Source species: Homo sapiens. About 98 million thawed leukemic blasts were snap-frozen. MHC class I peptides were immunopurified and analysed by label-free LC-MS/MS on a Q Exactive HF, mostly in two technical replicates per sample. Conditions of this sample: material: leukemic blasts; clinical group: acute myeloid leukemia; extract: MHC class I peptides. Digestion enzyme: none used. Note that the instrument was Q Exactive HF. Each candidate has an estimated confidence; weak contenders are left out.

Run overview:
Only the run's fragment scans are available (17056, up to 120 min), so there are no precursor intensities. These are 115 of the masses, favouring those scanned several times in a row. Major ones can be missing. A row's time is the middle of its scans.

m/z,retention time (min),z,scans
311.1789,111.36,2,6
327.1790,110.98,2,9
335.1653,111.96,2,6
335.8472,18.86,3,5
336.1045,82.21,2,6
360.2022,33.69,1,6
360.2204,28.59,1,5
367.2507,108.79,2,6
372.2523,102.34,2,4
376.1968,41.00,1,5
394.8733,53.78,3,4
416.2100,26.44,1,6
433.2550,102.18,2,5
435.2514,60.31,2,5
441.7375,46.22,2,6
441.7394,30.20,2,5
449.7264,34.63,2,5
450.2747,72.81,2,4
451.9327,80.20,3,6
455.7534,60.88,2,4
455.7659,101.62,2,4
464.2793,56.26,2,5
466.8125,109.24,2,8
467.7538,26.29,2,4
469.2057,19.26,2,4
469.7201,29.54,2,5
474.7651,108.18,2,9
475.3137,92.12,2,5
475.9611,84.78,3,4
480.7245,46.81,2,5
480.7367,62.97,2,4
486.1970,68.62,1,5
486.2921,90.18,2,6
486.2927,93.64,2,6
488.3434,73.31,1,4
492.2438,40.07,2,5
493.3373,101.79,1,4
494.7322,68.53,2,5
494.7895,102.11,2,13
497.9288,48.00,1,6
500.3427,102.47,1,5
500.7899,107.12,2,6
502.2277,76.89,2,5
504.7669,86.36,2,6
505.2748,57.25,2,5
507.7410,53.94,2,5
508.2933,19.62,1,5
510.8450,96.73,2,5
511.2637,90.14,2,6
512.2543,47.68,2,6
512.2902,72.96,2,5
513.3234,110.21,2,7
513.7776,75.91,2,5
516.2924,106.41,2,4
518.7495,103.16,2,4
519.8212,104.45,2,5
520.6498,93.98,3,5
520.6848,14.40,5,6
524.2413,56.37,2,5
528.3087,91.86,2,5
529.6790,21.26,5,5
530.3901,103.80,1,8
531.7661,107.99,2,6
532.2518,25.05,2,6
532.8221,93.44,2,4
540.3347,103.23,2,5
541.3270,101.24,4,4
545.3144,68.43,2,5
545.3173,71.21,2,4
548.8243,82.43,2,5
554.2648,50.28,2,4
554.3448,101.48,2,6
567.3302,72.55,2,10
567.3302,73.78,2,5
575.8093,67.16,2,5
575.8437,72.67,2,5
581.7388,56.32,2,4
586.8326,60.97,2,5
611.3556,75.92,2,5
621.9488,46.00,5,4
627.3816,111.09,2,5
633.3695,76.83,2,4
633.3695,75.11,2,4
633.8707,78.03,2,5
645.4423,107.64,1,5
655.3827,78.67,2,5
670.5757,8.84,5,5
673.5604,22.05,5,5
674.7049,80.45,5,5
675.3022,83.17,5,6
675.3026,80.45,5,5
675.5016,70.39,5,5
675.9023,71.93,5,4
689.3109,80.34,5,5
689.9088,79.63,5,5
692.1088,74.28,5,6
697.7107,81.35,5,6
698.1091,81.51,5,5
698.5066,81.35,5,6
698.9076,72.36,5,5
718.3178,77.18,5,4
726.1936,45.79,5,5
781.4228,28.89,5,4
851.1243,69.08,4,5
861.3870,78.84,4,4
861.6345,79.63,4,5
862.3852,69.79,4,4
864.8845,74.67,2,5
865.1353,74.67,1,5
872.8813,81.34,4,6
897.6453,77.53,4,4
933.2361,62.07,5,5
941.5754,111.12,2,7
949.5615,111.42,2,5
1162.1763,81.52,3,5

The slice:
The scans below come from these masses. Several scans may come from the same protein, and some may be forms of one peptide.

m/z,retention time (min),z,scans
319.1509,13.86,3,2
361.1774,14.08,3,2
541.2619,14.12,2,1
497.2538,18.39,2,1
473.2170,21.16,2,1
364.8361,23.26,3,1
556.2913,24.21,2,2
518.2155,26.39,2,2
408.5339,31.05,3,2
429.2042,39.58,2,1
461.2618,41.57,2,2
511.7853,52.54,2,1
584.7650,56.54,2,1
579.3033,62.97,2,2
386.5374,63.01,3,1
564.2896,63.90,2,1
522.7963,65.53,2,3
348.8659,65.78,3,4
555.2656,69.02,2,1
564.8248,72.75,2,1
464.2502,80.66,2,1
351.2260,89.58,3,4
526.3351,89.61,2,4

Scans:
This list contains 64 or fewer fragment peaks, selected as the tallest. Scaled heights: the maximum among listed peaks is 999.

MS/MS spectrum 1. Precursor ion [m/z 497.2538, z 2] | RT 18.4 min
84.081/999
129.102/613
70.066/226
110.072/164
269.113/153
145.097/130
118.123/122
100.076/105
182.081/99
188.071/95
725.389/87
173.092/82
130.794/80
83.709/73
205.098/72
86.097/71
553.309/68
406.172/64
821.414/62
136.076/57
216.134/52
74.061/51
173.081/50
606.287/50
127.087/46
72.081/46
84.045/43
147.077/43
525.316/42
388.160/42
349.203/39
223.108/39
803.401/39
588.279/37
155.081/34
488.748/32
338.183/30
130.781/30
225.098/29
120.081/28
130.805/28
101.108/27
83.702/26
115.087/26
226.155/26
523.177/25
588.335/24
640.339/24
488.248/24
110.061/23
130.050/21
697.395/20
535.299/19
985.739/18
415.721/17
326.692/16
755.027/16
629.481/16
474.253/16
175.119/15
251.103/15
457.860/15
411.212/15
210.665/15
Suggested sequence: ATSKSLHSY (firm)
From: HMG box-containing protein 1 (HBP1, O60381)
Ion assignments:
84.081/999 (Imm-K-NH3)
129.102/613 (?)
70.066/226 (?)
110.072/164 (Imm-H)
269.113/153 (y2)
145.097/130 (a2)
118.123/122 (?)
100.076/105 (?)
182.081/99 (y1)
188.071/95 (?)
725.389/87 (b7)
173.092/82 (b2)
130.794/80 (?)
83.709/73 (?)
205.098/72 (?)
86.097/71 (Imm-L/I)
553.309/68 (?)
406.172/64 (y3)
821.414/62 (y7)
136.076/57 (Imm-Y)
216.134/52 (?)
74.061/51 (Imm-T)
173.081/50 (?)
606.287/50 (y5)
127.087/46 (?)
72.081/46 (?)
84.045/43 (?)
147.077/43 (?)
525.316/42 (?)
388.160/42 (y3-H2O)
349.203/39 (?)
223.108/39 (?)
803.401/39 (y7-H2O)
588.279/37 (y5-H2O)
155.081/34 (b2-H2O)
488.748/32 (?)
338.183/30 (internal-SLH)
130.781/30 (?)
225.098/29 (?)
120.081/28 (?)
130.805/28 (?)
101.108/27 (Imm-K)
83.702/26 (?)
115.087/26 (?)
226.155/26 (?)
523.177/25 (?)
588.335/24 (b6)
640.339/24 (?)
488.248/24 (parent-H2O++)
110.061/23 (?)
130.050/21 (?)
697.395/20 (a7)
535.299/19 (?)
985.739/18 (?)
415.721/17 (?)
326.692/16 (?)
755.027/16 (?)
629.481/16 (?)
474.253/16 (?)
175.119/15 (?)
251.103/15 (y2-H2O)
457.860/15 (?)
411.212/15 (y7++)
210.665/15 (?)

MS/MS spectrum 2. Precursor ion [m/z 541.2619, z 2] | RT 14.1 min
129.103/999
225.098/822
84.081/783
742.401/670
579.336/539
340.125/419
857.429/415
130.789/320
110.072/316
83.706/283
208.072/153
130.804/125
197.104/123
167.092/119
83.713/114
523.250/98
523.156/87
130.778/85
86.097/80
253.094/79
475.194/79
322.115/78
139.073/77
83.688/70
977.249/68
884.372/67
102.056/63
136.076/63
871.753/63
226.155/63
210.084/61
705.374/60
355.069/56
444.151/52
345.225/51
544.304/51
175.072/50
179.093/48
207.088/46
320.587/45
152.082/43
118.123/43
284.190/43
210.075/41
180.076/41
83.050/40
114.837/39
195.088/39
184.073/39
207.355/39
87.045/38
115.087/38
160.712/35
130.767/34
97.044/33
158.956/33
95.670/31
Suggested sequence: SHDYPHRVA (firm)
From: Tyrosine-protein phosphatase non-receptor type 2 (PTPN2, P17706)
Ion assignments:
129.103/999 (?)
225.098/822 (b2)
84.081/783 (?)
742.401/670 (y6)
579.336/539 (y5)
340.125/419 (b3)
857.429/415 (y7)
130.789/320 (?)
110.072/316 (Imm-H)
83.706/283 (?)
208.072/153 (?)
130.804/125 (?)
197.104/123 (a2)
167.092/119 (?)
83.713/114 (?)
523.250/98 (?)
523.156/87 (?)
130.778/85 (?)
86.097/80 (?)
253.094/79 (internal-HD)
475.194/79 (?)
322.115/78 (b3-H2O)
139.073/77 (?)
83.688/70 (?)
977.249/68 (?)
884.372/67 (?)
102.056/63 (?)
136.076/63 (Imm-Y)
871.753/63 (?)
226.155/63 (?)
210.084/61 (?)
705.374/60 (?)
355.069/56 (?)
444.151/52 (?)
345.225/51 (y3)
544.304/51 (?)
175.072/50 (?)
179.093/48 (?)
207.088/46 (b2-H2O)
320.587/45 (?)
152.082/43 (?)
118.123/43 (?)
284.190/43 (?)
210.075/41 (?)
180.076/41 (?)
83.050/40 (?)
114.837/39 (?)
195.088/39 (?)
184.073/39 (?)
207.355/39 (?)
87.045/38 (?)
115.087/38 (?)
160.712/35 (?)
130.767/34 (?)
97.044/33 (?)
158.956/33 (?)
95.670/31 (?)

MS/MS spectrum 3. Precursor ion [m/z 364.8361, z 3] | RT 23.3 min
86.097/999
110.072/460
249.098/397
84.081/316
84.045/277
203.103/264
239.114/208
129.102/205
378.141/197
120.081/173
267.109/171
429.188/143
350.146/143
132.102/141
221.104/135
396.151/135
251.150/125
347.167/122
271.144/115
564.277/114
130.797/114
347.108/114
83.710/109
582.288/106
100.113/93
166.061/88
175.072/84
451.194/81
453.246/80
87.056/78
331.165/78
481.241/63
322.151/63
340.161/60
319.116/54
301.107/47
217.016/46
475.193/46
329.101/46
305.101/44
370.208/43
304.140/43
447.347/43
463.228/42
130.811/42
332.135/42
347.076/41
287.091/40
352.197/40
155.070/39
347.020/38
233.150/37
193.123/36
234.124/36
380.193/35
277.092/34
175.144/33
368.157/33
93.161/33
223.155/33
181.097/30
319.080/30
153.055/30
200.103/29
Suggested sequence: EHEPETHTL (firm)
From: PR domain zinc finger protein 10 (PRDM10, Q9NQV6)
Ion assignments:
86.097/999 (Imm-L/I)
110.072/460 (Imm-H)
249.098/397 (b2-H2O)
84.081/316 (?)
84.045/277 (Imm-E-H2O)
203.103/264 (?)
239.114/208 (a2)
129.102/205 (?)
378.141/197 (b3-H2O)
120.081/173 (?)
267.109/171 (b2)
429.188/143 (?)
350.146/143 (?)
132.102/141 (y1)
221.104/135 (?)
396.151/135 (b3)
251.150/125 (?)
347.167/122 (?)
271.144/115 (?)
564.277/114 (?)
130.797/114 (?)
347.108/114 (?)
83.710/109 (?)
582.288/106 (y5-H2O)
100.113/93 (?)
166.061/88 (?)
175.072/84 (?)
451.194/81 (?)
453.246/80 (y4-H2O)
87.056/78 (?)
331.165/78 (?)
481.241/63 (?)
322.151/63 (internal-THT-H2O)
340.161/60 (internal-THT)
319.116/54 (?)
301.107/47 (?)
217.016/46 (?)
475.193/46 (b4-H2O)
329.101/46 (?)
305.101/44 (?)
370.208/43 (y3)
304.140/43 (?)
447.347/43 (?)
463.228/42 (?)
130.811/42 (?)
332.135/42 (?)
347.076/41 (?)
287.091/40 (?)
352.197/40 (y3-H2O)
155.070/39 (?)
347.020/38 (?)
233.150/37 (y2)
193.123/36 (?)
234.124/36 (?)
380.193/35 (?)
277.092/34 (?)
175.144/33 (?)
368.157/33 (a3)
93.161/33 (?)
223.155/33 (?)
181.097/30 (?)
319.080/30 (?)
153.055/30 (?)
200.103/29 (?)

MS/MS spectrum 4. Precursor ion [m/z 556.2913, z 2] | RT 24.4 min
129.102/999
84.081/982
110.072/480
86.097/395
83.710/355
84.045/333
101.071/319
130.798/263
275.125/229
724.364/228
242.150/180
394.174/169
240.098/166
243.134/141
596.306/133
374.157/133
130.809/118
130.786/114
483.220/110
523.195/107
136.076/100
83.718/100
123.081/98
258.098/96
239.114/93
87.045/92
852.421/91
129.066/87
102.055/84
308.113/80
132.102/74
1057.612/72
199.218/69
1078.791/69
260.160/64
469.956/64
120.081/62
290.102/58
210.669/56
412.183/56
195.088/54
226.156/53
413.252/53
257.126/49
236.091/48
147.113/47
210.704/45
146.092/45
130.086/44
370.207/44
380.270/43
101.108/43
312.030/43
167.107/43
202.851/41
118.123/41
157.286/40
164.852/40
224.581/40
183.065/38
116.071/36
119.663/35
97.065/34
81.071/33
Suggested sequence: HHHALQQQL (firm)
From: AT-rich interactive domain-containing protein 1B (ARID1B, Q8NFD5)
Ion assignments:
129.102/999 (?)
84.081/982 (?)
110.072/480 (Imm-H)
86.097/395 (Imm-L/I)
83.710/355 (?)
84.045/333 (Imm-Q-NH3)
101.071/319 (Imm-Q)
130.798/263 (?)
275.125/229 (b2)
724.364/228 (b6)
242.150/180 (y2-H2O)
394.174/169 (b3-H2O)
240.098/166 (?)
243.134/141 (y2-NH3)
596.306/133 (b5)
374.157/133 (?)
130.809/118 (?)
130.786/114 (?)
483.220/110 (b4)
523.195/107 (?)
136.076/100 (?)
83.718/100 (?)
123.081/98 (?)
258.098/96 (?)
239.114/93 (?)
87.045/92 (?)
852.421/91 (b7)
129.066/87 (?)
102.055/84 (?)
308.113/80 (?)
132.102/74 (y1)
1057.612/72 (?)
199.218/69 (?)
1078.791/69 (?)
260.160/64 (y2)
469.956/64 (?)
120.081/62 (?)
290.102/58 (?)
210.669/56 (?)
412.183/56 (b3)
195.088/54 (?)
226.156/53 (?)
413.252/53 (?)
257.126/49 (?)
236.091/48 (?)
147.113/47 (?)
210.704/45 (?)
146.092/45 (?)
130.086/44 (?)
370.207/44 (y3-H2O)
380.270/43 (?)
101.108/43 (?)
312.030/43 (?)
167.107/43 (?)
202.851/41 (?)
118.123/41 (?)
157.286/40 (?)
164.852/40 (?)
224.581/40 (?)
183.065/38 (?)
116.071/36 (?)
119.663/35 (?)
97.065/34 (?)
81.071/33 (?)

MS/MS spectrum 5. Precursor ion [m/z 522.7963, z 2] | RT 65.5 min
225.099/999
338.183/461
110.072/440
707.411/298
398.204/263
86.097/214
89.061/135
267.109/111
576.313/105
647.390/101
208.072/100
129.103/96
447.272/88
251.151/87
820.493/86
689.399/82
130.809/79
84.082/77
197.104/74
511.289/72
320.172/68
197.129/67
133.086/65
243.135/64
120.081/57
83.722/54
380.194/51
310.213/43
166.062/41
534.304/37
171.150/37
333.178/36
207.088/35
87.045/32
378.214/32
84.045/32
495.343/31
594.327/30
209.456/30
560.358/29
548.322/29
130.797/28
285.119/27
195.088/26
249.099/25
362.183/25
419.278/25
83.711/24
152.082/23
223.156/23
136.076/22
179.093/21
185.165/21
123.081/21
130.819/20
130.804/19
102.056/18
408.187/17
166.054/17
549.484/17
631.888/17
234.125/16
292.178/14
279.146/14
Suggested sequence: SHLPVIHEL (firm)
From: Protein DEPP1 (DEPP1, Q9NTK1)
Ion assignments:
225.099/999 (b2)
338.183/461 (b3)
110.072/440 (Imm-H)
707.411/298 (y6)
398.204/263 (y3)
86.097/214 (Imm-L/I)
89.061/135 (?)
267.109/111 (internal-HE)
576.313/105 (internal-PVIHE)
647.390/101 (b6)
208.072/100 (?)
129.103/96 (?)
447.272/88 (internal-HLPV)
251.151/87 (internal-HL)
820.493/86 (y7)
689.399/82 (y6-H2O)
130.809/79 (?)
84.082/77 (?)
197.104/74 (a2)
511.289/72 (y4)
320.172/68 (b3-H2O)
197.129/67 (internal-PV)
133.086/65 (?)
243.135/64 (y2-H2O)
120.081/57 (?)
83.722/54 (?)
380.194/51 (y3-H2O)
310.213/43 (internal-LPV)
166.062/41 (?)
534.304/37 (b5)
171.150/37 (?)
333.178/36 (?)
207.088/35 (b2-H2O)
87.045/32 (?)
378.214/32 (?)
84.045/32 (Imm-E-H2O)
495.343/31 (?)
594.327/30 (?)
209.456/30 (?)
560.358/29 (?)
548.322/29 (?)
130.797/28 (?)
285.119/27 (?)
195.088/26 (?)
249.099/25 (internal-HE-H2O)
362.183/25 (?)
419.278/25 (?)
83.711/24 (?)
152.082/23 (?)
223.156/23 (internal-HL-CO)
136.076/22 (?)
179.093/21 (?)
185.165/21 (?)
123.081/21 (?)
130.819/20 (?)
130.804/19 (?)
102.056/18 (Imm-E)
408.187/17 (?)
166.054/17 (?)
549.484/17 (?)
631.888/17 (?)
234.125/16 (?)
292.178/14 (?)
279.146/14 (?)

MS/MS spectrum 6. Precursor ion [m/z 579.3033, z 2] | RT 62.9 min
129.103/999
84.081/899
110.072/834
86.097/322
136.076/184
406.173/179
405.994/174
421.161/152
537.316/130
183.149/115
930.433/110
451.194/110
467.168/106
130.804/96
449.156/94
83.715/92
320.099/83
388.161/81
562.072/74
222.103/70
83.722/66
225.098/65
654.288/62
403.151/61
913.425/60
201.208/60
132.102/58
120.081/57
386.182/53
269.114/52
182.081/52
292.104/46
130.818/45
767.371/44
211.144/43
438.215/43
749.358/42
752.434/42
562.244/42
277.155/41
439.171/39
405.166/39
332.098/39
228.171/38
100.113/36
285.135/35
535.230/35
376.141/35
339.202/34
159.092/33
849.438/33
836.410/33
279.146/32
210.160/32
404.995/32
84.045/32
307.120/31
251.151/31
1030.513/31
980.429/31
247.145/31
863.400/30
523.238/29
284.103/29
Suggested sequence: KVYITFHSY (firm)
From: Mast cell carboxypeptidase A (CPA3, P15088)
Ion assignments:
129.103/999 (?)
84.081/899 (Imm-K-NH3)
110.072/834 (Imm-H)
86.097/322 (Imm-L/I)
136.076/184 (Imm-Y)
406.173/179 (y3)
405.994/174 (?)
421.161/152 (?)
537.316/130 (?)
183.149/115 (?)
930.433/110 (y7)
451.194/110 (?)
467.168/106 (?)
130.804/96 (?)
449.156/94 (?)
83.715/92 (?)
320.099/83 (?)
388.161/81 (y3-H2O)
562.072/74 (?)
222.103/70 (?)
83.722/66 (?)
225.098/65 (?)
654.288/62 (y5)
403.151/61 (?)
913.425/60 (?)
201.208/60 (?)
132.102/58 (?)
120.081/57 (Imm-F)
386.182/53 (internal-TFH)
269.114/52 (y2)
182.081/52 (y1)
292.104/46 (?)
130.818/45 (?)
767.371/44 (y6)
211.144/43 (b2-NH3)
438.215/43 (?)
749.358/42 (y6-H2O)
752.434/42 (b6)
562.244/42 (?)
277.155/41 (?)
439.171/39 (?)
405.166/39 (?)
332.098/39 (?)
228.171/38 (b2)
100.113/36 (?)
285.135/35 (?)
535.230/35 (y4-H2O)
376.141/35 (?)
339.202/34 (?)
159.092/33 (?)
849.438/33 (?)
836.410/33 (?)
279.146/32 (?)
210.160/32 (b2-H2O)
404.995/32 (?)
84.045/32 (?)
307.120/31 (?)
251.151/31 (?)
1030.513/31 (?)
980.429/31 (?)
247.145/31 (?)
863.400/30 (?)
523.238/29 (?)
284.103/29 (?)

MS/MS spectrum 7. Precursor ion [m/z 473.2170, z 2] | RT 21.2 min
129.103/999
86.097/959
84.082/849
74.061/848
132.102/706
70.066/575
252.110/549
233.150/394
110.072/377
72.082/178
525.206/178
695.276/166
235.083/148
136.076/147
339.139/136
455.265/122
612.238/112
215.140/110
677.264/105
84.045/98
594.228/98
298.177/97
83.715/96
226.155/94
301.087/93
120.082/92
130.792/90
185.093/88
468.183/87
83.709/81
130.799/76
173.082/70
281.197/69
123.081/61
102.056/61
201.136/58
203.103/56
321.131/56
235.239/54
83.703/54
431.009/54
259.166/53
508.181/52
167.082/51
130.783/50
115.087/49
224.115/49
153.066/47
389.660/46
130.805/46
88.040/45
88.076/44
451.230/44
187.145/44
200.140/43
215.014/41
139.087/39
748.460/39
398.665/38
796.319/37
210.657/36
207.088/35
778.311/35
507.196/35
Suggested sequence: NHSEGSTTL (firm)
From: CD44 antigen (CD44, P16070)
Ion assignments:
129.103/999 (?)
86.097/959 (Imm-L/I)
84.082/849 (?)
74.061/848 (Imm-T)
132.102/706 (y1)
70.066/575 (?)
252.110/549 (b2)
233.150/394 (y2)
110.072/377 (Imm-H)
72.082/178 (?)
525.206/178 (b5)
695.276/166 (b7-H2O)
235.083/148 (b2-NH3)
136.076/147 (?)
339.139/136 (b3)
455.265/122 (?)
612.238/112 (b6)
215.140/110 (y2-H2O)
677.264/105 (?)
84.045/98 (Imm-E-H2O)
594.228/98 (b6-H2O)
298.177/97 (?)
83.715/96 (?)
226.155/94 (?)
301.087/93 (?)
120.082/92 (?)
130.792/90 (?)
185.093/88 (internal-TT-H2O)
468.183/87 (b4)
83.709/81 (?)
130.799/76 (?)
173.082/70 (?)
281.197/69 (?)
123.081/61 (?)
102.056/61 (Imm-E)
201.136/58 (?)
203.103/56 (internal-TT)
321.131/56 (b3-H2O)
235.239/54 (?)
83.703/54 (?)
431.009/54 (?)
259.166/53 (?)
508.181/52 (b5-NH3)
167.082/51 (?)
130.783/50 (?)
115.087/49 (?)
224.115/49 (a2)
153.066/47 (?)
389.660/46 (?)
130.805/46 (?)
88.040/45 (?)
88.076/44 (?)
451.230/44 (?)
187.145/44 (?)
200.140/43 (?)
215.014/41 (?)
139.087/39 (?)
748.460/39 (?)
398.665/38 (b8-H2O++)
796.319/37 (b8-H2O)
210.657/36 (?)
207.088/35 (?)
778.311/35 (?)
507.196/35 (b5-H2O)

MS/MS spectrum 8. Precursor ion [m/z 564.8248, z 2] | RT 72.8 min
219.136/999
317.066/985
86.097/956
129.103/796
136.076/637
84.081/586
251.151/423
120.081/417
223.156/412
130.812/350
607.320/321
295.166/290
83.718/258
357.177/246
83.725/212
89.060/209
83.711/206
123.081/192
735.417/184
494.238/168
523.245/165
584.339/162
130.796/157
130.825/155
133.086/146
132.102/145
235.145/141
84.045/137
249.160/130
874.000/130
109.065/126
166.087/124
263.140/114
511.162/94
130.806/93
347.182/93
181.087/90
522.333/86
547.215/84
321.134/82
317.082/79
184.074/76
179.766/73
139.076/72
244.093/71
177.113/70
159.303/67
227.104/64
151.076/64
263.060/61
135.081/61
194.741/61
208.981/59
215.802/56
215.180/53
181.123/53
Suggested sequence: HLNEIKVYI (firm)
From: Mast cell carboxypeptidase A (CPA3, P15088)
Ion assignments:
219.136/999 (?)
317.066/985 (?)
86.097/956 (Imm-L/I)
129.103/796 (?)
136.076/637 (Imm-Y)
84.081/586 (Imm-K-NH3)
251.151/423 (b2)
120.081/417 (?)
223.156/412 (a2)
130.812/350 (?)
607.320/321 (b5)
295.166/290 (y2)
83.718/258 (?)
357.177/246 (internal-LNE)
83.725/212 (?)
89.060/209 (?)
83.711/206 (?)
123.081/192 (?)
735.417/184 (b6)
494.238/168 (b4)
523.245/165 (?)
584.339/162 (?)
130.796/157 (?)
130.825/155 (?)
133.086/146 (?)
132.102/145 (y1)
235.145/141 (?)
84.045/137 (Imm-E-H2O)
249.160/130 (?)
874.000/130 (?)
109.065/126 (?)
166.087/124 (?)
263.140/114 (?)
511.162/94 (?)
130.806/93 (?)
347.182/93 (b3-H2O)
181.087/90 (?)
522.333/86 (y4)
547.215/84 (?)
321.134/82 (?)
317.082/79 (?)
184.074/76 (?)
179.766/73 (?)
139.076/72 (?)
244.093/71 (?)
177.113/70 (?)
159.303/67 (?)
227.104/64 (?)
151.076/64 (?)
263.060/61 (?)
135.081/61 (?)
194.741/61 (?)
208.981/59 (?)
215.802/56 (?)
215.180/53 (?)
181.123/53 (?)

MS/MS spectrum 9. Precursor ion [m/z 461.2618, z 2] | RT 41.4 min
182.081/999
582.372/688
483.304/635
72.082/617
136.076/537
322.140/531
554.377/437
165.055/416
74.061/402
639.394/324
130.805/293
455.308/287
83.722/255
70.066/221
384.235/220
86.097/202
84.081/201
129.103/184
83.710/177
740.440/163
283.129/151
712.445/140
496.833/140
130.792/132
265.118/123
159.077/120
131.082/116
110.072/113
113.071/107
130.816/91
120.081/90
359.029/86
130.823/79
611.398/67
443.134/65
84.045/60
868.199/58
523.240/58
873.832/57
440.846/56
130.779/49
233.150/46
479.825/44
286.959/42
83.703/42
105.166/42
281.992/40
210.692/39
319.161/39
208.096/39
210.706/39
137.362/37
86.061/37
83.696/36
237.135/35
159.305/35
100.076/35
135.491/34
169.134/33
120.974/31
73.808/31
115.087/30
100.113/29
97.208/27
Suggested sequence: RVQVVGTY (firm)
From: DNA replication licensing factor MCM3 (MCM3, P25205)
Ion assignments:
182.081/999 (y1)
582.372/688 (b5)
483.304/635 (b4)
72.082/617 (Imm-V)
136.076/537 (Imm-Y)
322.140/531 (y3-H2O)
554.377/437 (a5)
165.055/416 (?)
74.061/402 (Imm-T)
639.394/324 (b6)
130.805/293 (?)
455.308/287 (a4)
83.722/255 (?)
70.066/221 (?)
384.235/220 (b3)
86.097/202 (?)
84.081/201 (?)
129.103/184 (?)
83.710/177 (?)
740.440/163 (b7)
283.129/151 (y2)
712.445/140 (a7)
496.833/140 (?)
130.792/132 (?)
265.118/123 (y2-H2O)
159.077/120 (internal-GT)
131.082/116 (internal-GT-CO)
110.072/113 (?)
113.071/107 (?)
130.816/91 (?)
120.081/90 (?)
359.029/86 (?)
130.823/79 (?)
611.398/67 (a6)
443.134/65 (?)
84.045/60 (Imm-Q-NH3)
868.199/58 (?)
523.240/58 (?)
873.832/57 (?)
440.846/56 (?)
130.779/49 (?)
233.150/46 (b4-H2O++)
479.825/44 (?)
286.959/42 (?)
83.703/42 (?)
105.166/42 (?)
281.992/40 (?)
210.692/39 (?)
319.161/39 (?)
208.096/39 (?)
210.706/39 (?)
137.362/37 (?)
86.061/37 (?)
83.696/36 (?)
237.135/35 (?)
159.305/35 (?)
100.076/35 (?)
135.491/34 (?)
169.134/33 (?)
120.974/31 (?)
73.808/31 (?)
115.087/30 (?)
100.113/29 (?)
97.208/27 (?)

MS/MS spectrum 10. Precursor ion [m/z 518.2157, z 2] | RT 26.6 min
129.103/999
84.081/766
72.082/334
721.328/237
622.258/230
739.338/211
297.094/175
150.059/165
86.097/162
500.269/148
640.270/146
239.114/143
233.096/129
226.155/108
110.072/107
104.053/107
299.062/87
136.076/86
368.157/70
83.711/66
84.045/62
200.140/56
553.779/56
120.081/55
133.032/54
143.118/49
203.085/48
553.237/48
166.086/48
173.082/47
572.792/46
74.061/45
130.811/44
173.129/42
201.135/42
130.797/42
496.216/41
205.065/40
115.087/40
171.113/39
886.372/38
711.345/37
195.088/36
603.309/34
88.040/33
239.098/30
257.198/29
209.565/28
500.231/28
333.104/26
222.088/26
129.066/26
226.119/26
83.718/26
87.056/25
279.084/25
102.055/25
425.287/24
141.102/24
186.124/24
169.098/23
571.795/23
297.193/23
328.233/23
Suggested sequence: THEQGSVM[Oxidation]M (firm)
From: Deoxynucleoside triphosphate triphosphohydrolase SAMHD1 (SAMHD1, Q9Y3Z3)
Ion assignments:
129.103/999 (?)
84.081/766 (?)
72.082/334 (Imm-V)
721.328/237 (b7-H2O)
622.258/230 (b6-H2O)
739.338/211 (b7)
297.094/175 (y2)
150.059/165 (y1)
86.097/162 (?)
500.269/148 (?)
640.270/146 (b6)
239.114/143 (b2)
233.096/129 (y2-CH4SO)
226.155/108 (?)
110.072/107 (Imm-H)
104.053/107 (Imm-M)
299.062/87 (?)
136.076/86 (?)
368.157/70 (b3)
83.711/66 (?)
84.045/62 (Imm-E-H2O)
200.140/56 (?)
553.779/56 (?)
120.081/55 (?)
133.032/54 (?)
143.118/49 (?)
203.085/48 (?)
553.237/48 (b5)
166.086/48 (?)
173.082/47 (?)
572.792/46 (?)
74.061/45 (a1)
130.811/44 (?)
173.129/42 (?)
201.135/42 (?)
130.797/42 (?)
496.216/41 (b4)
205.065/40 (?)
115.087/40 (?)
171.113/39 (?)
886.372/38 (b8)
711.345/37 (a7)
195.088/36 (?)
603.309/34 (?)
88.040/33 (?)
239.098/30 (?)
257.198/29 (?)
209.565/28 (?)
500.231/28 (?)
333.104/26 (?)
222.088/26 (?)
129.066/26 (?)
226.119/26 (?)
83.718/26 (?)
87.056/25 (?)
279.084/25 (y2-H2O)
102.055/25 (Imm-E)
425.287/24 (?)
141.102/24 (?)
186.124/24 (?)
169.098/23 (?)
571.795/23 (?)
297.193/23 (?)
328.233/23 (?)

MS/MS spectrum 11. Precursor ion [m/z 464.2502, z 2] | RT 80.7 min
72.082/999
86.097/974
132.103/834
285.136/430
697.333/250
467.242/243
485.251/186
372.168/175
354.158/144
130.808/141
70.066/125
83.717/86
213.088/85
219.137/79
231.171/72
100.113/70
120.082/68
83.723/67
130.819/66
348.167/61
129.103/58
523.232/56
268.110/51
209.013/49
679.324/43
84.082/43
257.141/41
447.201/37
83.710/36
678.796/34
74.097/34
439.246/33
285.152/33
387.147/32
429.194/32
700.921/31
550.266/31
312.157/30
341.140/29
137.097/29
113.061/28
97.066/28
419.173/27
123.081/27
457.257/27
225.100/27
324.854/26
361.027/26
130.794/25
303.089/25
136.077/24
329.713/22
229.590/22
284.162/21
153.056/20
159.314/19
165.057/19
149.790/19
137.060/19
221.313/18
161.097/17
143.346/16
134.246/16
Suggested sequence: FHSLPDVL (firm)
From: Nucleolar complex protein 2 homolog (NOC2L, Q9Y3T9)
Ion assignments:
72.082/999 (Imm-V)
86.097/974 (Imm-L/I)
132.103/834 (y1)
285.136/430 (b2)
697.333/250 (b6)
467.242/243 (b4-H2O)
485.251/186 (b4)
372.168/175 (b3)
354.158/144 (b3-H2O)
130.808/141 (?)
70.066/125 (Imm-P)
83.717/86 (?)
213.088/85 (internal-PD)
219.137/79 (?)
231.171/72 (y2)
100.113/70 (?)
120.082/68 (Imm-F)
83.723/67 (?)
130.819/66 (?)
348.167/61 (?)
129.103/58 (?)
523.232/56 (?)
268.110/51 (?)
209.013/49 (?)
679.324/43 (b6-H2O)
84.082/43 (?)
257.141/41 (a2)
447.201/37 (?)
83.710/36 (?)
678.796/34 (?)
74.097/34 (?)
439.246/33 (?)
285.152/33 (?)
387.147/32 (?)
429.194/32 (?)
700.921/31 (?)
550.266/31 (?)
312.157/30 (internal-PDV)
341.140/29 (?)
137.097/29 (?)
113.061/28 (?)
97.066/28 (?)
419.173/27 (?)
123.081/27 (?)
457.257/27 (a4)
225.100/27 (internal-HS)
324.854/26 (?)
361.027/26 (?)
130.794/25 (?)
303.089/25 (?)
136.077/24 (?)
329.713/22 (?)
229.590/22 (?)
284.162/21 (?)
153.056/20 (?)
159.314/19 (?)
165.057/19 (?)
149.790/19 (?)
137.060/19 (?)
221.313/18 (?)
161.097/17 (?)
143.346/16 (?)
134.246/16 (?)

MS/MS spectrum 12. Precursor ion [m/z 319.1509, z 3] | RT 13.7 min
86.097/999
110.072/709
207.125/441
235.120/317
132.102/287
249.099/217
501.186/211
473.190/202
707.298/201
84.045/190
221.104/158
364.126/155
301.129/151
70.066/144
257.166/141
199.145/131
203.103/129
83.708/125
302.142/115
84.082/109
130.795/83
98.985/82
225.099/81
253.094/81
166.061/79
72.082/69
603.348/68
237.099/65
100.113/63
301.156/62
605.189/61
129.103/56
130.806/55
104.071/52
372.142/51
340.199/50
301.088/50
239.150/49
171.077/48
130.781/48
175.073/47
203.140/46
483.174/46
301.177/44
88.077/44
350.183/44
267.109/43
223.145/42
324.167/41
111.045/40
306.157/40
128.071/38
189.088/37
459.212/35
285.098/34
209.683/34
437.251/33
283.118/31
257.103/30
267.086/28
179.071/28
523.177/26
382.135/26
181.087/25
Suggested sequence: EHDHPHAL (firm)
From: Serine/threonine-protein kinase RIO1 (RIOK1, Q9BRS2)
Ion assignments:
86.097/999 (Imm-L/I)
110.072/709 (Imm-H)
207.125/441 (internal-HP-CO)
235.120/317 (internal-HP)
132.102/287 (y1)
249.099/217 (b2-H2O)
501.186/211 (b4-H2O)
473.190/202 (?)
707.298/201 (?)
84.045/190 (Imm-E-H2O)
221.104/158 (?)
364.126/155 (b3-H2O)
301.129/151 (?)
70.066/144 (Imm-P)
257.166/141 (?)
199.145/131 (?)
203.103/129 (?)
83.708/125 (?)
302.142/115 (?)
84.082/109 (?)
130.795/83 (?)
98.985/82 (?)
225.099/81 (internal-HD-CO)
253.094/81 (internal-HD)
166.061/79 (?)
72.082/69 (?)
603.348/68 (?)
237.099/65 (?)
100.113/63 (?)
301.156/62 (?)
605.189/61 (?)
129.103/56 (?)
130.806/55 (?)
104.071/52 (?)
372.142/51 (?)
340.199/50 (y3)
301.088/50 (?)
239.150/49 (?)
171.077/48 (?)
130.781/48 (?)
175.073/47 (?)
203.140/46 (y2)
483.174/46 (?)
301.177/44 (?)
88.077/44 (?)
350.183/44 (?)
267.109/43 (b2)
223.145/42 (?)
324.167/41 (?)
111.045/40 (?)
306.157/40 (internal-PHA)
128.071/38 (?)
189.088/37 (?)
459.212/35 (?)
285.098/34 (?)
209.683/34 (?)
437.251/33 (y4)
283.118/31 (?)
257.103/30 (?)
267.086/28 (?)
179.071/28 (?)
523.177/26 (?)
382.135/26 (b3)
181.087/25 (?)

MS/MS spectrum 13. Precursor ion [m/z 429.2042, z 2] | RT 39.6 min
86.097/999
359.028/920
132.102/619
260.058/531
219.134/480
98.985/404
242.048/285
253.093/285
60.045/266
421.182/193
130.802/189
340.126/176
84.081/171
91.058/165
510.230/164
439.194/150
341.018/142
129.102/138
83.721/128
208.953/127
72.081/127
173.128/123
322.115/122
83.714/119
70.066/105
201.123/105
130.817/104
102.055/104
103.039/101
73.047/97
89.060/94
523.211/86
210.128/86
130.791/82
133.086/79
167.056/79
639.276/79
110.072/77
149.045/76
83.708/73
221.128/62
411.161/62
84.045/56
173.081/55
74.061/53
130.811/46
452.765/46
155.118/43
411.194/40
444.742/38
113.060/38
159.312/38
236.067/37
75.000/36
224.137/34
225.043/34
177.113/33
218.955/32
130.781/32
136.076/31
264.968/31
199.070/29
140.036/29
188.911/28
Suggested sequence: DHSVAESL (firm)
From: Delta(3,5)-Delta(2,4)-dienoyl-CoA isomerase, mitochondrial (ECH1, Q13011)
Ion assignments:
86.097/999 (Imm-L/I)
359.028/920 (?)
132.102/619 (y1)
260.058/531 (?)
219.134/480 (y2)
98.985/404 (?)
242.048/285 (?)
253.093/285 (b2)
60.045/266 (Imm-S)
421.182/193 (b4-H2O)
130.802/189 (?)
340.126/176 (b3)
84.081/171 (?)
91.058/165 (?)
510.230/164 (b5)
439.194/150 (b4)
341.018/142 (?)
129.102/138 (?)
83.721/128 (?)
208.953/127 (?)
72.081/127 (Imm-V)
173.128/123 (?)
322.115/122 (b3-H2O)
83.714/119 (?)
70.066/105 (?)
201.123/105 (y2-H2O)
130.817/104 (?)
102.055/104 (Imm-E)
103.039/101 (?)
73.047/97 (?)
89.060/94 (?)
523.211/86 (?)
210.128/86 (?)
130.791/82 (?)
133.086/79 (?)
167.056/79 (?)
639.276/79 (b6)
110.072/77 (Imm-H)
149.045/76 (?)
83.708/73 (?)
221.128/62 (?)
411.161/62 (?)
84.045/56 (Imm-E-H2O)
173.081/55 (?)
74.061/53 (?)
130.811/46 (?)
452.765/46 (?)
155.118/43 (?)
411.194/40 (?)
444.742/38 (?)
113.060/38 (?)
159.312/38 (?)
236.067/37 (?)
75.000/36 (?)
224.137/34 (?)
225.043/34 (?)
177.113/33 (?)
218.955/32 (?)
130.781/32 (?)
136.076/31 (?)
264.968/31 (?)
199.070/29 (?)
140.036/29 (?)
188.911/28 (?)

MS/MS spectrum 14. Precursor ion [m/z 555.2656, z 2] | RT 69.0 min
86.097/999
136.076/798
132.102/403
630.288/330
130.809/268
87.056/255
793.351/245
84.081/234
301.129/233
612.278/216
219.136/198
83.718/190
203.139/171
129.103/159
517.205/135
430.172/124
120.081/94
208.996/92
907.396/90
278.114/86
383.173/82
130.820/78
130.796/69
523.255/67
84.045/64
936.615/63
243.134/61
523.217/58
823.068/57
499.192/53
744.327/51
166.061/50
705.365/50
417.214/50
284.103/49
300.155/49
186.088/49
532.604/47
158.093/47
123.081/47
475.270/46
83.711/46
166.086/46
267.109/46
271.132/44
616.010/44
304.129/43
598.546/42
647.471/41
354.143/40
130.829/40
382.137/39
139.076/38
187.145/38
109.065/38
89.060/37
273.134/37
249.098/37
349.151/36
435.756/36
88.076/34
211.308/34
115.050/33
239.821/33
Suggested sequence: YHESLYNAL (firm)
From: Serine-protein kinase ATM (ATM, Q13315)
Ion assignments:
86.097/999 (Imm-L/I)
136.076/798 (Imm-Y)
132.102/403 (y1)
630.288/330 (b5)
130.809/268 (?)
87.056/255 (Imm-N)
793.351/245 (b6)
84.081/234 (?)
301.129/233 (b2)
612.278/216 (b5-H2O)
219.136/198 (?)
83.718/190 (?)
203.139/171 (y2)
129.103/159 (?)
517.205/135 (b4)
430.172/124 (b3)
120.081/94 (?)
208.996/92 (?)
907.396/90 (b7)
278.114/86 (internal-YN)
383.173/82 (?)
130.820/78 (?)
130.796/69 (?)
523.255/67 (?)
84.045/64 (Imm-E-H2O)
936.615/63 (?)
243.134/61 (?)
523.217/58 (?)
823.068/57 (?)
499.192/53 (b4-H2O)
744.327/51 (?)
166.061/50 (?)
705.365/50 (?)
417.214/50 (?)
284.103/49 (?)
300.155/49 (y3-NH3)
186.088/49 (internal-NA)
532.604/47 (?)
158.093/47 (internal-NA-CO)
123.081/47 (?)
475.270/46 (?)
83.711/46 (?)
166.086/46 (?)
267.109/46 (internal-HE)
271.132/44 (?)
616.010/44 (?)
304.129/43 (?)
598.546/42 (?)
647.471/41 (?)
354.143/40 (internal-HES)
130.829/40 (?)
382.137/39 (?)
139.076/38 (?)
187.145/38 (?)
109.065/38 (?)
89.060/37 (?)
273.134/37 (a2)
249.098/37 (internal-HE-H2O)
349.151/36 (internal-YNA)
435.756/36 (?)
88.076/34 (?)
211.308/34 (?)
115.050/33 (?)
239.821/33 (?)

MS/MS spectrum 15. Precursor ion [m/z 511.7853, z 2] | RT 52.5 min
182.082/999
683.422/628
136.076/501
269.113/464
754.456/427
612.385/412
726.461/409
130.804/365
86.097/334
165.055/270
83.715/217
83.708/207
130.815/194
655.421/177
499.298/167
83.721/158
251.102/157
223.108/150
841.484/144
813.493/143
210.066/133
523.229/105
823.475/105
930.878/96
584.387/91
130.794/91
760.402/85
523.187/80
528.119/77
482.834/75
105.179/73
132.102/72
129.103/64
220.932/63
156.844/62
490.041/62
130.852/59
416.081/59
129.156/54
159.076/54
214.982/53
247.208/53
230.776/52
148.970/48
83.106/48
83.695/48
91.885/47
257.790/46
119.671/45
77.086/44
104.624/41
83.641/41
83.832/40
Suggested sequence: RTQILAASY (firm)
From: Spectrin beta chain, non-erythrocytic 1 (SPTBN1, Q01082)
Ion assignments:
182.082/999 (y1)
683.422/628 (b6)
136.076/501 (Imm-Y)
269.113/464 (y2)
754.456/427 (b7)
612.385/412 (b5)
726.461/409 (a7)
130.804/365 (?)
86.097/334 (Imm-L/I)
165.055/270 (?)
83.715/217 (?)
83.708/207 (?)
130.815/194 (?)
655.421/177 (a6)
499.298/167 (b4)
83.721/158 (?)
251.102/157 (y2-H2O)
223.108/150 (?)
841.484/144 (b8)
813.493/143 (a8)
210.066/133 (?)
523.229/105 (?)
823.475/105 (b8-H2O)
930.878/96 (?)
584.387/91 (a5)
130.794/91 (?)
760.402/85 (?)
523.187/80 (?)
528.119/77 (?)
482.834/75 (?)
105.179/73 (?)
132.102/72 (?)
129.103/64 (?)
220.932/63 (?)
156.844/62 (?)
490.041/62 (?)
130.852/59 (?)
416.081/59 (?)
129.156/54 (?)
159.076/54 (internal-AS)
214.982/53 (?)
247.208/53 (?)
230.776/52 (?)
148.970/48 (?)
83.106/48 (?)
83.695/48 (?)
91.885/47 (?)
257.790/46 (?)
119.671/45 (?)
77.086/44 (?)
104.624/41 (?)
83.641/41 (?)
83.832/40 (?)

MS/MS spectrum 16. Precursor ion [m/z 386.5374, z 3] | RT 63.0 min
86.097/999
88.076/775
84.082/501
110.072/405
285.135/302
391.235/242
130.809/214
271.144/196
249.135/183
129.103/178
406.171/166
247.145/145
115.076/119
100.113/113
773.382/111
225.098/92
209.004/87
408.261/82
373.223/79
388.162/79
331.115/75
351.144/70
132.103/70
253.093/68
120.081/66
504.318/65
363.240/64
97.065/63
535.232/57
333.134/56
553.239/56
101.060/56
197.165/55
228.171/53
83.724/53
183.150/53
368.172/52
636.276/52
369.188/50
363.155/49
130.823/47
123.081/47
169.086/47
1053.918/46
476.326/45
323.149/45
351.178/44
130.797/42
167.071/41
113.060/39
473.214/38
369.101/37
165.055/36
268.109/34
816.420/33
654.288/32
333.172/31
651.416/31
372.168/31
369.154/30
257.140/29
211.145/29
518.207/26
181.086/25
Same neutral mass as scan 6, at another charge and at about the same time. Recurring here: scan 6's b2, y3 and y5.
Suggested sequence: KVYITFHSY (firm)
From: Mast cell carboxypeptidase A (CPA3, P15088)
Ion assignments:
86.097/999 (Imm-L/I)
88.076/775 (?)
84.082/501 (Imm-K-NH3)
110.072/405 (Imm-H)
285.135/302 (?)
391.235/242 (b3)
130.809/214 (?)
271.144/196 (?)
249.135/183 (?)
129.103/178 (?)
406.171/166 (y3)
247.145/145 (?)
115.076/119 (?)
100.113/113 (?)
773.382/111 (?)
225.098/92 (?)
209.004/87 (?)
408.261/82 (?)
373.223/79 (b3-H2O)
388.162/79 (y3-H2O)
331.115/75 (?)
351.144/70 (?)
132.103/70 (?)
253.093/68 (?)
120.081/66 (Imm-F)
504.318/65 (b4)
363.240/64 (a3)
97.065/63 (?)
535.232/57 (y4-H2O)
333.134/56 (?)
553.239/56 (y4)
101.060/56 (?)
197.165/55 (?)
228.171/53 (b2)
83.724/53 (?)
183.150/53 (?)
368.172/52 (?)
636.276/52 (y5-H2O)
369.188/50 (?)
363.155/49 (?)
130.823/47 (?)
123.081/47 (?)
169.086/47 (?)
1053.918/46 (?)
476.326/45 (a4)
323.149/45 (?)
351.178/44 (?)
130.797/42 (?)
167.071/41 (?)
113.060/39 (?)
473.214/38 (internal-TFHS)
369.101/37 (?)
165.055/36 (?)
268.109/34 (?)
816.420/33 (?)
654.288/32 (y5)
333.172/31 (?)
651.416/31 (?)
372.168/31 (internal-FHS)
369.154/30 (?)
257.140/29 (?)
211.145/29 (b2-NH3)
518.207/26 (?)
181.086/25 (?)

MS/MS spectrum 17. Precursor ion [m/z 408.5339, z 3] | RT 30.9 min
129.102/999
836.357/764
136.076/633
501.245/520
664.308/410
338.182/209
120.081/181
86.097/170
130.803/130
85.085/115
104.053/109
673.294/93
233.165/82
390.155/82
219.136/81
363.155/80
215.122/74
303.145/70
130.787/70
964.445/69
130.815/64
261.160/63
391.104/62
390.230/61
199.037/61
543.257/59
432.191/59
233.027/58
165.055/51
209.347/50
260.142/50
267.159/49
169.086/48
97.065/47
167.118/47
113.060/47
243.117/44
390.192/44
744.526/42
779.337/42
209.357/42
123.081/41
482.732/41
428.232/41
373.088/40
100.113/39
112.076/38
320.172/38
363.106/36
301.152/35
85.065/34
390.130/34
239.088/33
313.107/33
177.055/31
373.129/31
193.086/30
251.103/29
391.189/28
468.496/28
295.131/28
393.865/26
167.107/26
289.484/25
Suggested sequence: KMKGDYYRY (firm)
From: 14-3-3 protein eta (YWHAH, Q04917) (or a close relative)
Ion assignments:
129.102/999 (?)
836.357/764 (y6)
136.076/633 (Imm-Y)
501.245/520 (y3)
664.308/410 (y4)
338.182/209 (y2)
120.081/181 (?)
86.097/170 (?)
130.803/130 (?)
85.085/115 (?)
104.053/109 (Imm-M)
673.294/93 (?)
233.165/82 (?)
390.155/82 (?)
219.136/81 (?)
363.155/80 (?)
215.122/74 (?)
303.145/70 (?)
130.787/70 (?)
964.445/69 (y7)
130.815/64 (?)
261.160/63 (?)
391.104/62 (?)
390.230/61 (?)
199.037/61 (?)
543.257/59 (b5-NH3)
432.191/59 (internal-MKGD)
233.027/58 (?)
165.055/51 (?)
209.347/50 (?)
260.142/50 (b2)
267.159/49 (?)
169.086/48 (?)
97.065/47 (?)
167.118/47 (?)
113.060/47 (?)
243.117/44 (b2-NH3)
390.192/44 (?)
744.526/42 (?)
779.337/42 (y5)
209.357/42 (?)
123.081/41 (?)
482.732/41 (y7++)
428.232/41 (b4-NH3)
373.088/40 (?)
100.113/39 (?)
112.076/38 (?)
320.172/38 (y2-H2O)
363.106/36 (?)
301.152/35 (internal-KGD)
85.065/34 (?)
390.130/34 (?)
239.088/33 (?)
313.107/33 (?)
177.055/31 (?)
373.129/31 (?)
193.086/30 (?)
251.103/29 (?)
391.189/28 (?)
468.496/28 (?)
295.131/28 (?)
393.865/26 (?)
167.107/26 (?)
289.484/25 (?)

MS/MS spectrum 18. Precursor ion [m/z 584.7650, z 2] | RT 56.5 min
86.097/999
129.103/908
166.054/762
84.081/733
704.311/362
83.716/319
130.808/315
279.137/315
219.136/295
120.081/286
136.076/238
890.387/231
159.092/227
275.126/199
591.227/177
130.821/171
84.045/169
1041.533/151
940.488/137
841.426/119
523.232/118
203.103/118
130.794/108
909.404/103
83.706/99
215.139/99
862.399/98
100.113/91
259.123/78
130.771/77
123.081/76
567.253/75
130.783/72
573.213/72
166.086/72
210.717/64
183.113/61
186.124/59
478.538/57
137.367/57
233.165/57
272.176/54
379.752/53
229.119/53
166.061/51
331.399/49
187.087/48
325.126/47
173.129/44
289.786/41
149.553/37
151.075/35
Suggested sequence: HHSNDIWIM[Oxidation] (firm)
From: Purine nucleoside phosphorylase LACC1 (LACC1, Q8IV20)
Ion assignments:
86.097/999 (Imm-L/I)
129.103/908 (?)
166.054/762 (y1)
84.081/733 (?)
704.311/362 (b6)
83.716/319 (?)
130.808/315 (?)
279.137/315 (y2)
219.136/295 (?)
120.081/286 (?)
136.076/238 (?)
890.387/231 (b7)
159.092/227 (Imm-W)
275.126/199 (b2)
591.227/177 (b5)
130.821/171 (?)
84.045/169 (?)
1041.533/151 (?)
940.488/137 (?)
841.426/119 (?)
523.232/118 (?)
203.103/118 (?)
130.794/108 (?)
909.404/103 (?)
83.706/99 (?)
215.139/99 (y2-CH4SO)
862.399/98 (a7)
100.113/91 (?)
259.123/78 (?)
130.771/77 (?)
123.081/76 (?)
567.253/75 (?)
130.783/72 (?)
573.213/72 (b5-H2O)
166.086/72 (?)
210.717/64 (?)
183.113/61 (?)
186.124/59 (?)
478.538/57 (?)
137.367/57 (?)
233.165/57 (?)
272.176/54 (?)
379.752/53 (?)
229.119/53 (?)
166.061/51 (?)
331.399/49 (?)
187.087/48 (?)
325.126/47 (?)
173.129/44 (?)
289.786/41 (?)
149.553/37 (?)
151.075/35 (?)

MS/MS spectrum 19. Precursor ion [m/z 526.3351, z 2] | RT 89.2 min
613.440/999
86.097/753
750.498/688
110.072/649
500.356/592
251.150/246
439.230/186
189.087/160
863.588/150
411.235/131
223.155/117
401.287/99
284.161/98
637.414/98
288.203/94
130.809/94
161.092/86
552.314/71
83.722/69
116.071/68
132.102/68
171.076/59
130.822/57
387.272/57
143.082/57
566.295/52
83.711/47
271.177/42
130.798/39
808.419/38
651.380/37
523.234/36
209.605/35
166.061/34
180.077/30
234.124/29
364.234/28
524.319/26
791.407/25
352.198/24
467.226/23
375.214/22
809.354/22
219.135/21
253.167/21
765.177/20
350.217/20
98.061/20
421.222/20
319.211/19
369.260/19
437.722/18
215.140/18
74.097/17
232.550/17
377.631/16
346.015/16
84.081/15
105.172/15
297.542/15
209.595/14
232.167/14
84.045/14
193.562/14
Suggested sequence: STLHLVLRL (firm)
From: Ubiquitin-ribosomal protein eS31 fusion protein (RPS27A, P62979) (or a close relative)
Ion assignments:
613.440/999 (y5)
86.097/753 (Imm-L/I)
750.498/688 (y6)
110.072/649 (Imm-H)
500.356/592 (y4)
251.150/246 (internal-LH)
439.230/186 (b4)
189.087/160 (b2)
863.588/150 (y7)
411.235/131 (a4)
223.155/117 (internal-LH-CO)
401.287/99 (y3)
284.161/98 (b3-H2O)
637.414/98 (?)
288.203/94 (y2)
130.809/94 (?)
161.092/86 (a2)
552.314/71 (b5)
83.722/69 (?)
116.071/68 (?)
132.102/68 (y1)
171.076/59 (b2-H2O)
130.822/57 (?)
387.272/57 (?)
143.082/57 (?)
566.295/52 (?)
83.711/47 (?)
271.177/42 (y2-NH3)
130.798/39 (?)
808.419/38 (?)
651.380/37 (b6)
523.234/36 (?)
209.605/35 (?)
166.061/34 (?)
180.077/30 (?)
234.124/29 (?)
364.234/28 (internal-LHL)
524.319/26 (a5)
791.407/25 (?)
352.198/24 (internal-TLH)
467.226/23 (?)
375.214/22 (?)
809.354/22 (?)
219.135/21 (?)
253.167/21 (?)
765.177/20 (?)
350.217/20 (internal-HLV)
98.061/20 (?)
421.222/20 (b4-H2O)
319.211/19 (?)
369.260/19 (internal-VLR)
437.722/18 (?)
215.140/18 (internal-TL)
74.097/17 (?)
232.550/17 (?)
377.631/16 (?)
346.015/16 (?)
84.081/15 (?)
105.172/15 (?)
297.542/15 (?)
209.595/14 (?)
232.167/14 (?)
84.045/14 (?)
193.562/14 (?)

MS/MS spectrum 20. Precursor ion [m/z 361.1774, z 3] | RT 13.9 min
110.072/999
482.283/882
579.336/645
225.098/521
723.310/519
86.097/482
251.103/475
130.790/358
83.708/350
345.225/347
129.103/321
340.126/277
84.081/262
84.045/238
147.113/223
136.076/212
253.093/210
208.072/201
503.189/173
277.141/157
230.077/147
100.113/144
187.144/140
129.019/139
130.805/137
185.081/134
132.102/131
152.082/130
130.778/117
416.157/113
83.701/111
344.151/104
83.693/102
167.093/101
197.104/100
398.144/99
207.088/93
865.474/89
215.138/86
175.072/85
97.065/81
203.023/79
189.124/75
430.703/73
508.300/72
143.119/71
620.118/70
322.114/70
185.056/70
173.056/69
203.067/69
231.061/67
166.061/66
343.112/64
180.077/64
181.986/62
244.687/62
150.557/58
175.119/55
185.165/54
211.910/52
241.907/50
The same neutral mass as scan 2, at another charge and at about the same time. Recurring here: that scan's b2, b3, y3 and y5.
Suggested sequence: SHDYPHRVA (firm)
From: Tyrosine-protein phosphatase non-receptor type 2 (PTPN2, P17706)
Ion assignments:
110.072/999 (Imm-H)
482.283/882 (y4)
579.336/645 (y5)
225.098/521 (b2)
723.310/519 (?)
86.097/482 (?)
251.103/475 (?)
130.790/358 (?)
83.708/350 (?)
345.225/347 (y3)
129.103/321 (?)
340.126/277 (b3)
84.081/262 (?)
84.045/238 (?)
147.113/223 (?)
136.076/212 (Imm-Y)
253.093/210 (?)
208.072/201 (?)
503.189/173 (b4)
277.141/157 (?)
230.077/147 (?)
100.113/144 (?)
187.144/140 (?)
129.019/139 (?)
130.805/137 (?)
185.081/134 (?)
132.102/131 (?)
152.082/130 (?)
130.778/117 (?)
416.157/113 (internal-HDY)
83.701/111 (?)
344.151/104 (?)
83.693/102 (?)
167.093/101 (?)
197.104/100 (a2)
398.144/99 (?)
207.088/93 (b2-H2O)
865.474/89 (?)
215.138/86 (?)
175.072/85 (?)
97.065/81 (?)
203.023/79 (?)
189.124/75 (y2)
430.703/73 (?)
508.300/72 (?)
143.119/71 (?)
620.118/70 (?)
322.114/70 (b3-H2O)
185.056/70 (?)
173.056/69 (?)
203.067/69 (?)
231.061/67 (?)
166.061/66 (?)
343.112/64 (?)
180.077/64 (?)
181.986/62 (?)
244.687/62 (?)
150.557/58 (?)
175.119/55 (?)
185.165/54 (?)
211.910/52 (?)
241.907/50 (?)

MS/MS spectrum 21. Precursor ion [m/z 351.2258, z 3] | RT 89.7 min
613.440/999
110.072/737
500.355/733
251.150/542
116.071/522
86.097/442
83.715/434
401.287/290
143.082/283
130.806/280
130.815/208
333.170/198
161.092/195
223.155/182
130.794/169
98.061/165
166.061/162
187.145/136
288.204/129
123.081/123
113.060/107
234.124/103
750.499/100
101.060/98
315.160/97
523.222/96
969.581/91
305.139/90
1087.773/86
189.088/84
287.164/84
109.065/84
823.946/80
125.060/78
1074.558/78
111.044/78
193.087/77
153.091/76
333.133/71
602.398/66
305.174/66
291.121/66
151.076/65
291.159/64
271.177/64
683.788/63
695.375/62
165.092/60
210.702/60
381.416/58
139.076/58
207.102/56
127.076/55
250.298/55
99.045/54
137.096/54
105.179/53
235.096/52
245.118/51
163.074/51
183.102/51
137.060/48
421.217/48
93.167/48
Same neutral mass as scan 19, in a different charge state. Recurring here: that scan's b2, y2, y3, y4, y5 and y6.
Suggested sequence: STLHLVLRL (firm)
From: Ubiquitin-ribosomal protein eS31 fusion protein (RPS27A, P62979) (or a close relative)
Ion assignments:
613.440/999 (y5)
110.072/737 (Imm-H)
500.355/733 (y4)
251.150/542 (?)
116.071/522 (?)
86.097/442 (Imm-L/I)
83.715/434 (?)
401.287/290 (y3)
143.082/283 (?)
130.806/280 (?)
130.815/208 (?)
333.170/198 (?)
161.092/195 (a2)
223.155/182 (?)
130.794/169 (?)
98.061/165 (?)
166.061/162 (?)
187.145/136 (?)
288.204/129 (y2)
123.081/123 (?)
113.060/107 (?)
234.124/103 (?)
750.499/100 (y6)
101.060/98 (?)
315.160/97 (?)
523.222/96 (?)
969.581/91 (?)
305.139/90 (?)
1087.773/86 (?)
189.088/84 (b2)
287.164/84 (?)
109.065/84 (?)
823.946/80 (?)
125.060/78 (?)
1074.558/78 (?)
111.044/78 (?)
193.087/77 (?)
153.091/76 (?)
333.133/71 (?)
602.398/66 (?)
305.174/66 (?)
291.121/66 (?)
151.076/65 (?)
291.159/64 (?)
271.177/64 (y2-NH3)
683.788/63 (?)
695.375/62 (?)
165.092/60 (?)
210.702/60 (?)
381.416/58 (?)
139.076/58 (?)
207.102/56 (?)
127.076/55 (?)
250.298/55 (?)
99.045/54 (?)
137.096/54 (?)
105.179/53 (?)
235.096/52 (?)
245.118/51 (?)
163.074/51 (?)
183.102/51 (?)
137.060/48 (?)
421.217/48 (b4-H2O)
93.167/48 (?)

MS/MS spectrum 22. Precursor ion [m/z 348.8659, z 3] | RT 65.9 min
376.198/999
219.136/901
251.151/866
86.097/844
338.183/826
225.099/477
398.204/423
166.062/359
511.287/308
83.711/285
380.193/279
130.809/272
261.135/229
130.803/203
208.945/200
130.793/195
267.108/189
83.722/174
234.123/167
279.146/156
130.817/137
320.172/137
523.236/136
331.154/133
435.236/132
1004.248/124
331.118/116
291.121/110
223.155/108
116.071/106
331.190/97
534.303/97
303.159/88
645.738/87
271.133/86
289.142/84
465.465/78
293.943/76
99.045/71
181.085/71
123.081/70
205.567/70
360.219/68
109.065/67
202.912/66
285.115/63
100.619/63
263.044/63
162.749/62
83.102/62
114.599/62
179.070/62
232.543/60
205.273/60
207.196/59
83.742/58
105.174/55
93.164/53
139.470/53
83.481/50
Same neutral mass as scan 5, in a different charge state and at about the same time. Recurring here: scan 5's b2, b3, b5, y3 and y4.
Suggested sequence: SHLPVIHEL (firm)
From: Protein DEPP1 (DEPP1, Q9NTK1)
Ion assignments:
376.198/999 (?)
219.136/901 (?)
251.151/866 (?)
86.097/844 (Imm-L/I)
338.183/826 (b3)
225.099/477 (b2)
398.204/423 (y3)
166.062/359 (?)
511.287/308 (y4)
83.711/285 (?)
380.193/279 (y3-H2O)
130.809/272 (?)
261.135/229 (?)
130.803/203 (?)
208.945/200 (?)
130.793/195 (?)
267.108/189 (?)
83.722/174 (?)
234.123/167 (?)
279.146/156 (?)
130.817/137 (?)
320.172/137 (b3-H2O)
523.236/136 (?)
331.154/133 (?)
435.236/132 (b4)
1004.248/124 (?)
331.118/116 (?)
291.121/110 (?)
223.155/108 (?)
116.071/106 (?)
331.190/97 (?)
534.303/97 (b5)
303.159/88 (?)
645.738/87 (?)
271.133/86 (?)
289.142/84 (?)
465.465/78 (?)
293.943/76 (?)
99.045/71 (?)
181.085/71 (?)
123.081/70 (?)
205.567/70 (?)
360.219/68 (?)
109.065/67 (?)
202.912/66 (?)
285.115/63 (?)
100.619/63 (?)
263.044/63 (?)
162.749/62 (?)
83.102/62 (?)
114.599/62 (?)
179.070/62 (?)
232.543/60 (?)
205.273/60 (?)
207.196/59 (?)
83.742/58 (?)
105.174/55 (?)
93.164/53 (?)
139.470/53 (?)
83.481/50 (?)

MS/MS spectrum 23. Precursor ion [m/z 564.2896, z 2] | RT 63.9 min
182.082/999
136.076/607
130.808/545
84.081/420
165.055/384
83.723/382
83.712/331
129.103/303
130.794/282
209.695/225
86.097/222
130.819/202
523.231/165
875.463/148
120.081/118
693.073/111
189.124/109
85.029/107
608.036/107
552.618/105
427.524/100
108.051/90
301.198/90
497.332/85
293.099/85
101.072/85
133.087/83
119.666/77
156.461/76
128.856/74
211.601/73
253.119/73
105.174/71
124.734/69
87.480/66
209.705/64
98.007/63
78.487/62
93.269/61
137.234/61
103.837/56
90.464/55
Suggested sequence: no reliable match

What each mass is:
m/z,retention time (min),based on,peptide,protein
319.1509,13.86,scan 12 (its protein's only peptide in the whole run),EHDHPHAL,RIOK1 (rests on one peptide)
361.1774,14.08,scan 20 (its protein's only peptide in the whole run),SHDYPHRVA,PTPN2 (rests on one peptide)
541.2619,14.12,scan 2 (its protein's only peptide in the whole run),SHDYPHRVA,PTPN2 (rests on one peptide)
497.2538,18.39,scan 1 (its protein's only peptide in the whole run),ATSKSLHSY,HBP1 (rests on one peptide)
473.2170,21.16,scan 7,NHSEGSTTL,CD44
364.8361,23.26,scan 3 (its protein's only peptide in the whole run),EHEPETHTL,PRDM10 (rests on one peptide)
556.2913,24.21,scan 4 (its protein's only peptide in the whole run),HHHALQQQL,ARID1B (rests on one peptide)
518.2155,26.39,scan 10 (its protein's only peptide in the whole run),THEQGSVM[Oxidation]M,SAMHD1 (rests on one peptide)
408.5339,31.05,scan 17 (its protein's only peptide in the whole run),KMKGDYYRY,YWHAH (or a close relative) (rests on one peptide)
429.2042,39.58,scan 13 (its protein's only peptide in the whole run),DHSVAESL,ECH1 (rests on one peptide)
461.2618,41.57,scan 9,RVQVVGTY,MCM3
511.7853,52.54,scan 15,RTQILAASY,SPTBN1
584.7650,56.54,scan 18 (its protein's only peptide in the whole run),HHSNDIWIM[Oxidation],LACC1 (rests on one peptide)
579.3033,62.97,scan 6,KVYITFHSY,CPA3
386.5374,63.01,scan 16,KVYITFHSY,CPA3
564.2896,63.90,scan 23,not assigned,-
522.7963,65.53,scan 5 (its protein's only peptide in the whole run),SHLPVIHEL,DEPP1 (rests on one peptide)
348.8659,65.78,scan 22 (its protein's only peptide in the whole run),SHLPVIHEL,DEPP1 (rests on one peptide)
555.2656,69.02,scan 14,YHESLYNAL,ATM
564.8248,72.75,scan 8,HLNEIKVYI,CPA3
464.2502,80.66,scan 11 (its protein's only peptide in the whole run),FHSLPDVL,NOC2L (rests on one peptide)
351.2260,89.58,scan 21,STLHLVLRL,RPS27A (or a close relative)
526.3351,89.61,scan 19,STLHLVLRL,RPS27A (or a close relative)

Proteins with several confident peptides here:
- Scans 6, 8 and 16: 2 peptides of Mast cell carboxypeptidase A (CPA3, P15088). These scans cover residues 293-306 of its 417 residues.